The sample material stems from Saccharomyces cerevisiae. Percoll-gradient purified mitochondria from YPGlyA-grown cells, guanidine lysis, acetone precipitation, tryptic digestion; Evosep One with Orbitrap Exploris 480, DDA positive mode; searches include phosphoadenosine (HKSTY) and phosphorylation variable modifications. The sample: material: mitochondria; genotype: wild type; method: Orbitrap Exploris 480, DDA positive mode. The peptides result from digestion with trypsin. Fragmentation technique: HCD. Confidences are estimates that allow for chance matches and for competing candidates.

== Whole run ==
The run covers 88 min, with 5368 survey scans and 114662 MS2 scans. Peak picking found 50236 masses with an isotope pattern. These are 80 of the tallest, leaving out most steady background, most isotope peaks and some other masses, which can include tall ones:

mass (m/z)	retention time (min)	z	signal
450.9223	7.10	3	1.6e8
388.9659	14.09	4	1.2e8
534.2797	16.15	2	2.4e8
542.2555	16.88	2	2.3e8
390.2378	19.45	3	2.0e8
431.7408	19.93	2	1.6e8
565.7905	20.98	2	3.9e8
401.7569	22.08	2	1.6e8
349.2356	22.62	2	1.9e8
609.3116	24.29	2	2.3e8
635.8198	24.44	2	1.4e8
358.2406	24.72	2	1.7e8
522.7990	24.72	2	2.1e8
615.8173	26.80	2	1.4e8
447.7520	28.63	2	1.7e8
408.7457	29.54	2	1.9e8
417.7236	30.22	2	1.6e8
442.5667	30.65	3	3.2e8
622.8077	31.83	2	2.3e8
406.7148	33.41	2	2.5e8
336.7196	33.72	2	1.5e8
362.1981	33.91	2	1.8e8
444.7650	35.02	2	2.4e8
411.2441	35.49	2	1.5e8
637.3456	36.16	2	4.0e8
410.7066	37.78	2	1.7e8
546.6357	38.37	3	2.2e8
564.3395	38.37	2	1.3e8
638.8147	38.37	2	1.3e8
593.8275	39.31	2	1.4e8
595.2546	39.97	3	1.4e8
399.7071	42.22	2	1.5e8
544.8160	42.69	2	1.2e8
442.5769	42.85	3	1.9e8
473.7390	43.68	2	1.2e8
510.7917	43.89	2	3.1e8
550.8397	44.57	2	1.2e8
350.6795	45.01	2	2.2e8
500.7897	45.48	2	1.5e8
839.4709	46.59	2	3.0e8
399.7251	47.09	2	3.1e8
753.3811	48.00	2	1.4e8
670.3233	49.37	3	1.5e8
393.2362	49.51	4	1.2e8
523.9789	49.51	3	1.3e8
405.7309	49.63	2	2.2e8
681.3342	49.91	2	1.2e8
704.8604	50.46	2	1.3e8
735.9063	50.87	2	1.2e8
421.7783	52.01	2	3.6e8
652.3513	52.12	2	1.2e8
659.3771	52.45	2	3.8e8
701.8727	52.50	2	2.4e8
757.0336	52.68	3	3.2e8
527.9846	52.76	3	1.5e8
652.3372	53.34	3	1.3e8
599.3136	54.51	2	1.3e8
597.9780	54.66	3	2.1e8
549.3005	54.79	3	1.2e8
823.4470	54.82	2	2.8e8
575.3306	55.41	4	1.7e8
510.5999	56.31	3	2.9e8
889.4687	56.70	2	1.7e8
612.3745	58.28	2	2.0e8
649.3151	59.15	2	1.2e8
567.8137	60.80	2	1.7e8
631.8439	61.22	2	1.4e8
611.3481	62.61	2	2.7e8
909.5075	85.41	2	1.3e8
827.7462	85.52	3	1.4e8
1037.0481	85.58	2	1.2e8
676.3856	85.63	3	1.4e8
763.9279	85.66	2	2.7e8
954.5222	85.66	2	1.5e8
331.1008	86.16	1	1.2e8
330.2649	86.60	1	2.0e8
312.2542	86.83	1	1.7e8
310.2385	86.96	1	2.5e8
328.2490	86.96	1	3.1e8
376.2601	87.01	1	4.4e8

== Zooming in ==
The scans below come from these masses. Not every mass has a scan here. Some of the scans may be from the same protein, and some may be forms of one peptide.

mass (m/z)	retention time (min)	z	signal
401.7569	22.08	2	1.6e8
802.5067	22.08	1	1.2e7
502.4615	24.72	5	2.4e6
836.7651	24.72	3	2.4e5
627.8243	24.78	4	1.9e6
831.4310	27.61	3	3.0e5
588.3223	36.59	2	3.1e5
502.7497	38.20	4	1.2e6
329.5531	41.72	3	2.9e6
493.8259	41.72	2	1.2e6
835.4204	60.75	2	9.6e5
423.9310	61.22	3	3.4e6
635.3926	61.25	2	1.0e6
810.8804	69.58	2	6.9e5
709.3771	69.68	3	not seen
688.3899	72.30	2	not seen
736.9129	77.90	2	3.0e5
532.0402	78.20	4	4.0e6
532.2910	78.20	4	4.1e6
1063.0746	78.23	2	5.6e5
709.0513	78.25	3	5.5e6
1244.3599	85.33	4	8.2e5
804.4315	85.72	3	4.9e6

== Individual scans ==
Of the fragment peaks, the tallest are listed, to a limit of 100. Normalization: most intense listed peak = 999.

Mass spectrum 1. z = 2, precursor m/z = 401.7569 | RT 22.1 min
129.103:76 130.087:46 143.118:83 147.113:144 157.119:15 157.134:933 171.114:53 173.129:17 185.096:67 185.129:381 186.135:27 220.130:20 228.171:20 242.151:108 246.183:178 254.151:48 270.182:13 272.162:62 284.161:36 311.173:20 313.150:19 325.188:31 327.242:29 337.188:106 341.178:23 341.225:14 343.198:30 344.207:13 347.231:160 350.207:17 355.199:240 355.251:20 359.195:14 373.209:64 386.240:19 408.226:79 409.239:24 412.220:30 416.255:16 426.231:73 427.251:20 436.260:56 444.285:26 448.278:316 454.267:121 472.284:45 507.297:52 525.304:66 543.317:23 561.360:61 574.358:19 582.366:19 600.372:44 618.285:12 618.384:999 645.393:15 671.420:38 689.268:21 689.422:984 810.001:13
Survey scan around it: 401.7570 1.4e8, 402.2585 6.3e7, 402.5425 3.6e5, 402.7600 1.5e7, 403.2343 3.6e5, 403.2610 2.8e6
Putative IDs:
1. LAGITTVK: firm
Interpreted peaks: 618.384 (y6) | 689.422 (y7) | 157.134 (a2) | 185.129 (b2) | 448.278 (y4) | 246.183 (y2) | 347.231 (y3) | 147.113 (y1) | 242.151 (b3) | 143.118 (int(GI-CO)) | 129.103 (y1-H2O) | 373.209 (int(GITT)) | 272.162 (int(GIT)) | 561.360 (y5) | 171.114 (int(GI)) | 254.151 (int(GIT-H2O)) | 130.087 (y1-NH3) | 600.372 (y6-H2O) | 343.198 (int(AGIT)) | 186.135 (b2+i) | 228.171 (y2-H2O)

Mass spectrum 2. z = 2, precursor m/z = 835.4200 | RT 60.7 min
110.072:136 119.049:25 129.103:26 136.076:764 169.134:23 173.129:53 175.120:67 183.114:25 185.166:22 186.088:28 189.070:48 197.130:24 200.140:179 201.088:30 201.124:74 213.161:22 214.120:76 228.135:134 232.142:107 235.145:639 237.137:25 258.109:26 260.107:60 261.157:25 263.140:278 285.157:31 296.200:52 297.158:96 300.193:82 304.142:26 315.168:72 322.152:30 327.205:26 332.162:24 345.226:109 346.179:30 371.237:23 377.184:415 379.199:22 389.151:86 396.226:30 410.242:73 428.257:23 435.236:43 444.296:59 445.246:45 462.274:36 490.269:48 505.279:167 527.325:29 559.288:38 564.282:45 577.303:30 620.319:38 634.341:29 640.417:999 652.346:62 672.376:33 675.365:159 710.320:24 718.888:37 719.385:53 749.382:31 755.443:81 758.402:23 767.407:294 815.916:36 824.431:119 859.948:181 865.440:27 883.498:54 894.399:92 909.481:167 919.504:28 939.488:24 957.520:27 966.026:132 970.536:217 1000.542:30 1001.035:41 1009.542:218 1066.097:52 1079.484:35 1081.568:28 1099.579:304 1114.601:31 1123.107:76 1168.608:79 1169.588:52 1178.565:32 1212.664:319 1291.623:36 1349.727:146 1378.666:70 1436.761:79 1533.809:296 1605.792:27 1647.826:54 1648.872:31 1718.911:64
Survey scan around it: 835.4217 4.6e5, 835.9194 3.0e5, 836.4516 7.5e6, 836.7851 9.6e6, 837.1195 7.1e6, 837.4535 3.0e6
Putative IDs:
1. MGAEIGATTSVFPFNK: good
Interpreted peaks: 505.279 (y4) | 389.151 (b4) | 1168.608 (y11) | 652.346 (y5) | 260.107 (b3) | 189.070 (b2) | 129.103 (y1-H2O) | 261.157 (y2) | 939.488 (y8)

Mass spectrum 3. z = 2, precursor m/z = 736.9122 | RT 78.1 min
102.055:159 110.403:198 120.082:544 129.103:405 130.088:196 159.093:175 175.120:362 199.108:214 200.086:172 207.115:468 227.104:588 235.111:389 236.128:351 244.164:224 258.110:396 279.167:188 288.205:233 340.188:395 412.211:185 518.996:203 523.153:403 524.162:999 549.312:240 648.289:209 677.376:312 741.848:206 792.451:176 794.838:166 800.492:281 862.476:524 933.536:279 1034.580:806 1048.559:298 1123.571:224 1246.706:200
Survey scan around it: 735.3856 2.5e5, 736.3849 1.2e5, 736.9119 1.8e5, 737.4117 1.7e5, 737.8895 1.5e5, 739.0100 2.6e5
Putative IDs:
1. PELVTAFAIAGDLR: good
Interpreted peaks: 1034.580 (y10) | 227.104 (b2) | 120.082 (F immonium) | 862.476 (y8) | 340.188 (b3) | 175.120 (y1) | 288.205 (y2) | 199.108 (a2) | 1246.706 (y12) | 102.055 (E immonium)

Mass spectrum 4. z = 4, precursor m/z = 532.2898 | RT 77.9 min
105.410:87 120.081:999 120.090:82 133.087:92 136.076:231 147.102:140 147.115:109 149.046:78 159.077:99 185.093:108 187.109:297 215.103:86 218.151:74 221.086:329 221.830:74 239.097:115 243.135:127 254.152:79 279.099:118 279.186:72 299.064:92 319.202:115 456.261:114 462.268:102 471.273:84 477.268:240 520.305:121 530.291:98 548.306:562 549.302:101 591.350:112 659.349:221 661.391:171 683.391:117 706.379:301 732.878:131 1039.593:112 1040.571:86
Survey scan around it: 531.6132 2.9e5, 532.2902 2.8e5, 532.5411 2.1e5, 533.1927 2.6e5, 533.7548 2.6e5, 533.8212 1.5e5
Putative IDs:
1. RAIDLNKEVYDFLASATAK with an M+1 precursor: firm
Interpreted peaks: 120.081 (F immonium) | 548.306 (y6) | 187.109 (y4-NH3²⁺) | 477.268 (y5) | 136.076 (Y immonium) | 659.349 (b11²⁺) | 661.391 (y7) | 732.878 (b12²⁺) | 520.305 (b9²⁺) | 279.099 (int(YD)) | 683.391 (b6) | 319.202 (y3) | 456.261 (b4) | 1039.593 (b9) | 147.115 (y1) | 159.077 (int(AS)) | 530.291 (y6-H2O) | 218.151 (y2)

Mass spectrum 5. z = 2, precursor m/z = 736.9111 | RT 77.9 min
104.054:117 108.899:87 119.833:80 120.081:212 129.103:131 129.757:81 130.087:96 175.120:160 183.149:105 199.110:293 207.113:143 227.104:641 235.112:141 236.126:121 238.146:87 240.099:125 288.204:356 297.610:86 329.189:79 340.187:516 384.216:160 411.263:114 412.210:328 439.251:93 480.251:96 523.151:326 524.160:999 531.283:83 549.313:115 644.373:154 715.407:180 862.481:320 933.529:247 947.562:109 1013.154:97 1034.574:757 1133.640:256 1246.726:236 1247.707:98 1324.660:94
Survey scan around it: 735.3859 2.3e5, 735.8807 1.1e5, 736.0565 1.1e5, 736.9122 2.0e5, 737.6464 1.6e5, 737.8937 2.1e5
Same precursor as scan 3 and at about the same time. The peaks in common include scan 3's b2, b3, y1, y2, y8, y10 and y12.
Putative IDs:
1. PELVTAFAIAGDLR: firm
Interpreted peaks: 1034.574 (y10) | 227.104 (b2) | 340.187 (b3) | 288.204 (y2) | 862.481 (y8) | 199.110 (a2) | 1133.640 (y11) | 933.529 (y9) | 1246.726 (y12) | 120.081 (F immonium) | 715.407 (y7) | 175.120 (y1) | 644.373 (y6) | 411.263 (a4) | 439.251 (b4) | 531.283 (y5)

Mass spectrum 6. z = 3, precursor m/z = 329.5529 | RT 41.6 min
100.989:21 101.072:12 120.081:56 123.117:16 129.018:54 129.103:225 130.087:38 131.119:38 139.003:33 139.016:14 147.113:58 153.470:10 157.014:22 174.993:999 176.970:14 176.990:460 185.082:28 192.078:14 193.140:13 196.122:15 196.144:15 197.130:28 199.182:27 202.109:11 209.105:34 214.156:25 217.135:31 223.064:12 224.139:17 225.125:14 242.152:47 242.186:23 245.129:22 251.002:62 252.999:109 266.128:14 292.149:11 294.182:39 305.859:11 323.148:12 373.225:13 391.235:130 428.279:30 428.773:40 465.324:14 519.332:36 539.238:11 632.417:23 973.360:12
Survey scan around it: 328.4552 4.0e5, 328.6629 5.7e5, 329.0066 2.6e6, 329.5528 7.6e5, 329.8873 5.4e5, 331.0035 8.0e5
Putative IDs:
1. LQLLKPFK: firm
Interpreted peaks: 129.103 (y1-H2O) | 391.235 (y3) | 147.113 (y1) | 120.081 (F immonium) | 242.152 (b2) | 428.773 (y7-NH3²⁺) | 294.182 (y2) | 130.087 (y1-NH3) | 519.332 (y4) | 214.156 (a2) | 632.417 (y5) | 224.139 (b2-H2O) | 196.122 (y3²⁺) | 225.125 (b2-NH3) | 373.225 (y3-H2O) | 101.072 (Q immonium)

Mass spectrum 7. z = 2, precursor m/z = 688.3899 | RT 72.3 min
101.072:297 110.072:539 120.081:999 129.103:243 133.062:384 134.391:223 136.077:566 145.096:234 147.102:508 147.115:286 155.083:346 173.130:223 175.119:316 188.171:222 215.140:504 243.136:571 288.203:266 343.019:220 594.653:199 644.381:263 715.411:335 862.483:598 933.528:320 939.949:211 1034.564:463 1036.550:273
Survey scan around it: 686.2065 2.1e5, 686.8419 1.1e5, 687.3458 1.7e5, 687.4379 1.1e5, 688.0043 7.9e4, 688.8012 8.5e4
Against scan 5, this peptide measures about 97.04 Da lighter. Recurring here: scan 5's y1, y2, y6, y7, y8, y9 and y10.
Putative IDs:
1. ELVTAFAIAGDLR: good
Interpreted peaks: 120.081 (F immonium) | 862.483 (y8) | 243.136 (b2) | 215.140 (a2) | 1034.564 (y10) | 715.411 (y7) | 933.528 (y9) | 175.119 (y1) | 288.203 (y2) | 644.381 (y6)

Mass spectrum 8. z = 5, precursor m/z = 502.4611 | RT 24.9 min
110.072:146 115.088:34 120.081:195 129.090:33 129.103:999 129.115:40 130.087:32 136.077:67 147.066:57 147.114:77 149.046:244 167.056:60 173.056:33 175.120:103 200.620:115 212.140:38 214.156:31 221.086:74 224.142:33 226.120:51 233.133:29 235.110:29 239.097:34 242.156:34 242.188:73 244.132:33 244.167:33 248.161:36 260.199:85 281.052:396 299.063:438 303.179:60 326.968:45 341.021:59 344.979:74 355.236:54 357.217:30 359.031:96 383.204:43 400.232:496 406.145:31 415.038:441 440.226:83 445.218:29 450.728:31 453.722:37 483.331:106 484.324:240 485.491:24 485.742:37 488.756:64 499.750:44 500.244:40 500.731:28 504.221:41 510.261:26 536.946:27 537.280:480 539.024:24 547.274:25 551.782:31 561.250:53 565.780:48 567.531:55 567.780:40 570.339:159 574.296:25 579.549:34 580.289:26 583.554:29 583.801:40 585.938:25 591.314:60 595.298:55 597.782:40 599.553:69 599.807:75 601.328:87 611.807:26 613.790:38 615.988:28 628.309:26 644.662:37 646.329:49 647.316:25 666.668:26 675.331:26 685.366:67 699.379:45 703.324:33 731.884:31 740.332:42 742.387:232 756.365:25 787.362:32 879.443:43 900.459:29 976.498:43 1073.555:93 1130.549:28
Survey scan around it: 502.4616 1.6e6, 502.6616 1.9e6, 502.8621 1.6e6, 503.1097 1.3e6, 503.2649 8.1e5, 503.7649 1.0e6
Putative IDs:
1. LKDKDGNEFM[+15.9949]LKPPHGDGLPQR: firm
Interpreted peaks: 400.232 (y3) | 537.280 (y10²⁺) | 742.387 (y7) | 120.081 (F immonium) | 570.339 (y5) | 110.072 (H immonium) | 200.620 (y3²⁺) | 175.120 (y1) | 1073.555 (y10) | 601.328 (y11²⁺) | 440.226 (y8²⁺) | 242.188 (b2) | 685.366 (y6) | 488.756 (y9²⁺) | 303.179 (y2) | 879.443 (y8) | 383.204 (y3-NH3) | 976.498 (y9) | 504.221 (int(PPHGD)) | 597.782 (b10²⁺) | 129.115 (R immonium) | 450.728 (b8²⁺) | 357.217 (b3) | 1130.549 (b10-CH4SO) | 536.946 (y14³⁺) | 675.331 (y18³⁺) | 756.365 (y20³⁺)

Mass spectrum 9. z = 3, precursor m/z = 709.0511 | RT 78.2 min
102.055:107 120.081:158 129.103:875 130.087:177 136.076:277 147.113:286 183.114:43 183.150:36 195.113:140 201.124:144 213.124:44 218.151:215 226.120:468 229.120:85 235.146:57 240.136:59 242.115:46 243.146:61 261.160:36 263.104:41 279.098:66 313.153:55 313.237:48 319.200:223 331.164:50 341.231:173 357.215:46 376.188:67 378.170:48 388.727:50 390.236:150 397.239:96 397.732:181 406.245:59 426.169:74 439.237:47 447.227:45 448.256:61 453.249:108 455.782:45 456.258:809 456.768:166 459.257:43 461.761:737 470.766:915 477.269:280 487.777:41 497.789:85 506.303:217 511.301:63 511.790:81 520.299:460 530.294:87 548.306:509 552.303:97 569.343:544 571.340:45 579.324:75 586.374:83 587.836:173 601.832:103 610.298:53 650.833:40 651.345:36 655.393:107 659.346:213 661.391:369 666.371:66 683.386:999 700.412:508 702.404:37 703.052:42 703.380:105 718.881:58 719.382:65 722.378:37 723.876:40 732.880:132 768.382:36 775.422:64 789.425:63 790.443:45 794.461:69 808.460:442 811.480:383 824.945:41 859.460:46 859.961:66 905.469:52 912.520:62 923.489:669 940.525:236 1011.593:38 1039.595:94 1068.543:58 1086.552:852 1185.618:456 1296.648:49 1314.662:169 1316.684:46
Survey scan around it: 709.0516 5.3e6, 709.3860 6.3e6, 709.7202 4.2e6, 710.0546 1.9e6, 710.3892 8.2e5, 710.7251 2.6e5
Putative IDs:
1. RAIDLNKEVYDFLASATAK: firm
Interpreted peaks: 683.386 (b6) | 470.766 (b8²⁺) | 129.103 (y1-H2O) | 1086.552 (y10) | 456.258 (b4) | 461.761 (b8-H2O²⁺) | 923.489 (y9) | 569.343 (b5) | 548.306 (y6) | 520.299 (b9²⁺) | 1185.618 (y11) | 808.460 (y8) | 811.480 (b7) | 661.391 (y7) | 147.113 (y1) | 477.269 (y5) | 136.076 (Y immonium) | 940.525 (b8) | 319.200 (y3) | 218.151 (y2) | 659.346 (b11²⁺) | 397.732 (b7-NH3²⁺) | 130.087 (y1-NH3) | 341.231 (b3) | 1314.662 (y12) | 120.081 (F immonium) | 390.236 (y4) | 201.124 (y2-NH3) | 732.880 (b12²⁺) | 655.393 (a6) | 102.055 (E immonium) | 703.380 (parent-NH3³⁺) | 601.832 (b10²⁺) | 397.239 (b7-H2O²⁺) | 1039.595 (b9) | 530.294 (y6-H2O) | 229.120 (int(ID)) | 511.790 (b9-NH3²⁺) | 426.169 (int(YDF)) | 794.461 (b7-NH3) | 376.188 (int(DFL)) | 279.098 (int(YD)) | 859.961 (b15-H2O²⁺+i) | 789.425 (b13²⁺) | 243.146 (int(NK)) | 406.245 (b7²⁺) | 1068.543 (y10-H2O) | 905.469 (y9-H2O) | 331.164 (int(ASAT)) | 1296.648 (y12-H2O) | 313.237 (a3) | 378.170 (int(VYD)) | 859.460 (b15-H2O²⁺) | 357.215 (int(KEV)) | 790.443 (y8-H2O) | 447.227 (int(DFLA)) | 459.257 (y5-H2O) | 703.052 (parent-H2O³⁺) | 824.945 (b14²⁺) | 263.104 (int(DF)) | 723.876 (b12-H2O²⁺) | 650.833 (b11-NH3²⁺) | 1011.593 (a9) | 261.160 (int(FL))

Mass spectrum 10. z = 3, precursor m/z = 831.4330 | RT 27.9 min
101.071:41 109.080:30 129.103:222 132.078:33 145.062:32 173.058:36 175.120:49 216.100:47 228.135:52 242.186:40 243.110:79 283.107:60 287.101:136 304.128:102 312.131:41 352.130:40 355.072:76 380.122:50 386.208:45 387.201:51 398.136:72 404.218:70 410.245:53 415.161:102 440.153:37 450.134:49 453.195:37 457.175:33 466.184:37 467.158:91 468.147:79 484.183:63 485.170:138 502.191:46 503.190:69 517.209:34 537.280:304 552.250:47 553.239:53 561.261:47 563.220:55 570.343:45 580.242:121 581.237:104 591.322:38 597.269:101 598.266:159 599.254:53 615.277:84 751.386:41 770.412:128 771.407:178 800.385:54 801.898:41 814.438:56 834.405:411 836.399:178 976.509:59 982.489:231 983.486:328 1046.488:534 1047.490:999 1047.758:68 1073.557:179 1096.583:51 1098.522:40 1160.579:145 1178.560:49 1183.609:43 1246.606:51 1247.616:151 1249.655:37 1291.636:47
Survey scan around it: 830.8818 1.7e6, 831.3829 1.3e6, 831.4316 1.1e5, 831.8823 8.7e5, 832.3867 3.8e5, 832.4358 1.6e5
Against scan 8, the neutral mass is about 15.99 Da lighter. The peaks in common include that scan's b2, y1, y5, y9, y10 and y10²⁺.
Putative IDs:
1. LKDKDGNEFMLKPPHGDGLPQR: good
Interpreted peaks: 537.280 (y10²⁺) | 1073.557 (y10) | 771.407 (b7) | 287.101 (int(DGN)) | 976.509 (y9) | 175.120 (y1) | 1178.560 (b10) | 1291.636 (b11) | 570.343 (y5) | 386.208 (b7²⁺) | 101.071 (Q immonium) | 242.186 (b2)

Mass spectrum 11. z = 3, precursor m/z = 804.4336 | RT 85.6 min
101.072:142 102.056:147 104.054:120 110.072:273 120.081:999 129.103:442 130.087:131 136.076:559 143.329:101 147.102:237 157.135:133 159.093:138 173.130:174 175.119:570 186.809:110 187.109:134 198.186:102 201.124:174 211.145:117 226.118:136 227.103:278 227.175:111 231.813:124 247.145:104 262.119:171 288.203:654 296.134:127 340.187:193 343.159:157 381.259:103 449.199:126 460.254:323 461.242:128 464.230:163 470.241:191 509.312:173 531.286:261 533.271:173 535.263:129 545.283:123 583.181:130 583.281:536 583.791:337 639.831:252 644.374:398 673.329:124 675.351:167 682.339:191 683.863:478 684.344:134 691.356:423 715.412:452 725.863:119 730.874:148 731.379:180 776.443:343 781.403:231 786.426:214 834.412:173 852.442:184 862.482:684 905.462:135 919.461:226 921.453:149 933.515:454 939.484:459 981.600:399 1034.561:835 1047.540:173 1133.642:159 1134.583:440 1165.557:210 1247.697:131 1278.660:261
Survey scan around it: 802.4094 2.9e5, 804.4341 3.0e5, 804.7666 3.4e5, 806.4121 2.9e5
Against scan 3, this peptide measures about 938.47 Da heavier. Recurring here: that scan's y1, y2, y8 and y10. Shifted by that mass: that scan's b2 to 1165.557 (b11 here), b3 to 1278.660 (b12 here).
Putative IDs:
1. PQTHAFVASPELVTAFAIAGDLR: firm
Interpreted peaks: 120.081 (F immonium) | 1034.561 (y10) | 862.482 (y8) | 288.203 (y2) | 175.119 (y1) | 583.281 (b11²⁺) | 939.484 (b9) | 933.515 (y9) | 715.412 (y7) | 644.374 (y6) | 460.254 (y4) | 227.103 (int(PE)) | 110.072 (H immonium) | 531.286 (y5) | 1278.660 (b12) | 639.831 (b12²⁺) | 781.403 (b7) | 1165.557 (b11) | 340.187 (int(PEL)) | 682.339 (b6) | 470.241 (b9²⁺) | 852.442 (b8) | 731.379 (b14-NH3²⁺) | 173.130 (int(VT-CO)) | 201.124 (int(VT)) | 834.412 (b8-H2O) | 464.230 (b4) | 1133.642 (y11) | 921.453 (b9-H2O) | 730.874 (b14-H2O²⁺) | 102.056 (E immonium) | 101.072 (Q immonium) | 226.118 (b2) | 535.263 (b5) | 247.145 (int(FV))

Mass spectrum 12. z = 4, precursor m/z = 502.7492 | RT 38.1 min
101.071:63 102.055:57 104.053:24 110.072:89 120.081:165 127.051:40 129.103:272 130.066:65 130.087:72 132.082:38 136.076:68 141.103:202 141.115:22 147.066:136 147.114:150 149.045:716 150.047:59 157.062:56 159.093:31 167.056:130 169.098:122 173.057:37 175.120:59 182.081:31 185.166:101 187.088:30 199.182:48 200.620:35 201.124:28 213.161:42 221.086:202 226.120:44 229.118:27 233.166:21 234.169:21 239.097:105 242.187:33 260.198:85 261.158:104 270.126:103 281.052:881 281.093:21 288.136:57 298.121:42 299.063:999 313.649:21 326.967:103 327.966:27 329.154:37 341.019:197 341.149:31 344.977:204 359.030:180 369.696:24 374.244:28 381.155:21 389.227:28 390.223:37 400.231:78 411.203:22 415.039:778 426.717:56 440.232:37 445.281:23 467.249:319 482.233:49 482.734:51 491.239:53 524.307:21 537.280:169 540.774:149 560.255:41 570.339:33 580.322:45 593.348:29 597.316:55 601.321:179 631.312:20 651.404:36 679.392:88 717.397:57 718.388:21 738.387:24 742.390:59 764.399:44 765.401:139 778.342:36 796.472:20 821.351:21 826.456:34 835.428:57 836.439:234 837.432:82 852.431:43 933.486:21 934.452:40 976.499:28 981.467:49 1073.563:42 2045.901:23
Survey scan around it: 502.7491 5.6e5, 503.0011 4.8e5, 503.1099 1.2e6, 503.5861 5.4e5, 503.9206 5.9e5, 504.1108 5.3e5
Against scan 10, the neutral mass is about 484.31 Da lighter. Shared peaks include scan 10's y1, y5, y9, y10 and y10²⁺.
Putative IDs:
1. DGNEFMLKPPHGDGLPQR: good
Interpreted peaks: 537.280 (y10²⁺) | 120.081 (F immonium) | 110.072 (H immonium) | 400.231 (y3) | 101.071 (Q immonium) | 175.120 (y1) | 742.390 (y7) | 102.055 (E immonium) | 1073.563 (y10) | 440.232 (y8²⁺) | 173.057 (b2) | 200.620 (y3²⁺) | 570.339 (y5) | 976.499 (y9) | 104.053 (M immonium)

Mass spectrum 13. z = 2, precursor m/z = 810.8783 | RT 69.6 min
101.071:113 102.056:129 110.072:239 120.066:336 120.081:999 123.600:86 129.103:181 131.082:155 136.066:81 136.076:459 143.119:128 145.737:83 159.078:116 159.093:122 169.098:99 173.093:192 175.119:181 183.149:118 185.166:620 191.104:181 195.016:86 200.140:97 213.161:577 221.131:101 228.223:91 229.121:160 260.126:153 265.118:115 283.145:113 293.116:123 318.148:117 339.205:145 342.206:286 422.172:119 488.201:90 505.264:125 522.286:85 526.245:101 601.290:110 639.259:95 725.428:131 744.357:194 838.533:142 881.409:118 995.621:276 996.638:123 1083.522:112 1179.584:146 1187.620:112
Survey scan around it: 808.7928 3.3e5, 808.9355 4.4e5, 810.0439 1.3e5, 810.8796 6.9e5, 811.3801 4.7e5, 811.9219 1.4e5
Putative IDs:
1. IVEYFGDGVDTFSAT: firm
Interpreted peaks: 120.081 (F immonium) | 185.166 (a2) | 213.161 (b2) | 136.076 (Y immonium) | 120.066 (y1) | 342.206 (b3) | 173.093 (y2-H2O) | 191.104 (y2) | 229.121 (int(VE)) | 131.082 (int(SA-CO)) | 260.126 (y3-H2O) | 102.056 (y1-H2O) | 505.264 (b4) | 293.116 (int(EY)) | 881.409 (b8) | 159.078 (int(SA)) | 265.118 (int(EY-CO))

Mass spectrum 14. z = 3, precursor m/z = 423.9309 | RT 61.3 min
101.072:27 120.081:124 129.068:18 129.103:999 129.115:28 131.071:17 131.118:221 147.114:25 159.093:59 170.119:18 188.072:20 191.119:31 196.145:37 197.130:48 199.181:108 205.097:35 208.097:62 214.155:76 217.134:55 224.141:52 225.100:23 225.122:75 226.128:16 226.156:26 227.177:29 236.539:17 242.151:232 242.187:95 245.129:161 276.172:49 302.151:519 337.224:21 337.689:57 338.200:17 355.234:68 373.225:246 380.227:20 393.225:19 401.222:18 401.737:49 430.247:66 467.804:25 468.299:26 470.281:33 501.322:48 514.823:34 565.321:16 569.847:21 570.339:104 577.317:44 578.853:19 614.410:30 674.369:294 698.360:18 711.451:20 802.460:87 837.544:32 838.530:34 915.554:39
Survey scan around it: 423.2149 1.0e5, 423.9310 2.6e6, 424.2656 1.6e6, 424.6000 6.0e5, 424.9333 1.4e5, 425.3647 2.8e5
Compared with scan 6, this peptide measures about 283.13 Da heavier. The peaks in common include that scan's b2. Shifted by that mass, divided by the ion's charge: scan 6's y1 to 430.247 (y3 here), y2 to 577.317 (y4 here), y3 to 674.369 (y5 here), y3²⁺ to 337.689 (y5²⁺ here), y4 to 802.460 (y6 here).
Putative IDs:
1. LQLLKPFKPW: firm
Interpreted peaks: 302.151 (y2) | 674.369 (y5) | 373.225 (int(KPF)) | 242.151 (b2) | 245.129 (int(PF)) | 120.081 (F immonium) | 199.181 (int(LL-CO)) | 570.339 (y9-NH3²⁺) | 242.187 (int(LK)) | 802.460 (y6) | 214.155 (a2) | 225.122 (b2-NH3) | 355.234 (b3) | 430.247 (y3) | 159.093 (W immonium) | 337.689 (y5²⁺) | 217.134 (int(PF-CO)) | 224.141 (b2-H2O) | 276.172 (int(FK)) | 401.737 (y6²⁺) | 501.322 (int(KPFK)) | 577.317 (y4) | 915.554 (y7) | 205.097 (y1) | 514.823 (y8²⁺) | 470.281 (int(PFKP)) | 227.177 (int(LL)) | 101.072 (Q immonium) | 226.156 (int(KP)) | 337.224 (b3-H2O) | 578.853 (y9²⁺) | 393.225 (y6-NH3²⁺)

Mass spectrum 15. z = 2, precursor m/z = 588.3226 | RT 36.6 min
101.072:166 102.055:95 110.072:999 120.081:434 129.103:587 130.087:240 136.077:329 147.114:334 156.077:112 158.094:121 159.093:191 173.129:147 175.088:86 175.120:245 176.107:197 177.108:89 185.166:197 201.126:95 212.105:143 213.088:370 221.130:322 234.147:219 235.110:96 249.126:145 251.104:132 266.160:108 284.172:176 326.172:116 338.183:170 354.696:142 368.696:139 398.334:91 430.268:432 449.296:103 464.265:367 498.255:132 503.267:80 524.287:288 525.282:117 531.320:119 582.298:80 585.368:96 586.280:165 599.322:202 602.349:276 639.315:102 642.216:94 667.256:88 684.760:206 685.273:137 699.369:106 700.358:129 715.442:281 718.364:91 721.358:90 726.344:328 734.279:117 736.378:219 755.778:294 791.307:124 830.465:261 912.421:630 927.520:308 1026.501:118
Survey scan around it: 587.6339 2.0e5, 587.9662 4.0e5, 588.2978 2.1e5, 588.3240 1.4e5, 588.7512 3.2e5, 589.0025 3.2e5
Putative IDs:
1. FTPDLATPVSK: firm
Interpreted peaks: 129.103 (y1-H2O) | 120.081 (F immonium) | 430.268 (y4) | 464.265 (y9²⁺) | 147.114 (y1) | 221.130 (a2) | 927.520 (y9) | 715.442 (y7) | 602.349 (y6) | 830.465 (y8) | 130.087 (y1-NH3) | 234.147 (y2) | 249.126 (b2) | 498.255 (int(PDLAT)) | 531.320 (y5) | 326.172 (int(PDL)) | 266.160 (y5²⁺)

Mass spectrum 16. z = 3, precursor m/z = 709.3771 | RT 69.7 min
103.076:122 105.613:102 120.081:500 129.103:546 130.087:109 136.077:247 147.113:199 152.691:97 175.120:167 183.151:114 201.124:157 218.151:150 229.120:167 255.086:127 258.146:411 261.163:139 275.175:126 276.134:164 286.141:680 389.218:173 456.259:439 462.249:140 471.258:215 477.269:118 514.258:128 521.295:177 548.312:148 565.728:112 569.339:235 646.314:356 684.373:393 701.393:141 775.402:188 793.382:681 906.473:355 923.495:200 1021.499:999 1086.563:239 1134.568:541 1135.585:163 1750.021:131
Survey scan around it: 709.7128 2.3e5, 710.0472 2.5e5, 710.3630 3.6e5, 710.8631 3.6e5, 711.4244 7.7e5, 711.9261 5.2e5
Against scan 9, this peptide measures about 0.98 Da heavier. The peaks in common include that scan's b4, b5, y1, y2, y5, y6, y9 and y10. Shifted by that mass, divided by the ion's charge: that scan's b6 to 684.373, b8²⁺ to 471.258.
Putative IDs:
1. RAIDLN[+0.9840]KEVYDFLASATAK: good
Interpreted peaks: 129.103 (y1-H2O) | 120.081 (F immonium) | 456.259 (b4) | 684.373 (b6) | 136.077 (Y immonium) | 1086.563 (y10) | 569.339 (b5) | 471.258 (b8²⁺) | 923.495 (y9) | 147.113 (y1) | 201.124 (y2-NH3) | 218.151 (y2) | 548.312 (y6) | 462.249 (y9²⁺) | 477.269 (y5) | 130.087 (y1-NH3)

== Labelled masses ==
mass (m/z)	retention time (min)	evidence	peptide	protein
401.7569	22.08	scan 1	LAGITTVK	ACO1
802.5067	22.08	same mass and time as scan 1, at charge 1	LAGITTVK	ACO1
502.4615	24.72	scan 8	LKDKDGNEFM[+15.9949]LKPPHGDGLPQR	ACO1
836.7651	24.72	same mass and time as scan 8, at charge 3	LKDKDGNEFM[+15.9949]LKPPHGDGLPQR	ACO1
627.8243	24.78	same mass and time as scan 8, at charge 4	LKDKDGNEFM[+15.9949]LKPPHGDGLPQR	ACO1
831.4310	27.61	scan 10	LKDKDGNEFMLKPPHGDGLPQR	ACO1
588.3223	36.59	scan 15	FTPDLATPVSK	ACO1
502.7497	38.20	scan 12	DGNEFMLKPPHGDGLPQR	ACO1
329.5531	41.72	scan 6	LQLLKPFK	ACO1
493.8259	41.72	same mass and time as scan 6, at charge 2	LQLLKPFK	ACO1
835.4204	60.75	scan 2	MGAEIGATTSVFPFNK	ACO1
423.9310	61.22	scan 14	LQLLKPFKPW	ACO1
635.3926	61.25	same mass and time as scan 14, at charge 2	LQLLKPFKPW	ACO1
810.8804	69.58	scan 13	IVEYFGDGVDTFSAT	ACO1
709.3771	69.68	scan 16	RAIDLN[+0.9840]KEVYDFLASATAK	ACO1
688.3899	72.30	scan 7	ELVTAFAIAGDLR	ACO1
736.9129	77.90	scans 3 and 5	PELVTAFAIAGDLR	ACO1
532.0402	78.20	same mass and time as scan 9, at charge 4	RAIDLNKEVYDFLASATAK	ACO1
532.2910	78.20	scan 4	RAIDLNKEVYDFLASATAK with an M+1 precursor	ACO1
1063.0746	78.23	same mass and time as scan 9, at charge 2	RAIDLNKEVYDFLASATAK	ACO1
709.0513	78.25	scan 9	RAIDLNKEVYDFLASATAK	ACO1
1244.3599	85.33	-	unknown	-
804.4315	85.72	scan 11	PQTHAFVASPELVTAFAIAGDLR	ACO1

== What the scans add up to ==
- Scans 1, 2, 3, 4, 5, 6, 7, 8, 9, 10, 11, 12, 13, 14, 15 and 16: 12 peptides of Aconitate hydratase, mitochondrial (ACO1, P19414). These scans cover residues 138-156, 247-254, 260-274, 282-297, 350-360, 481-503, 511-532 and 562-571 of its 778 residues.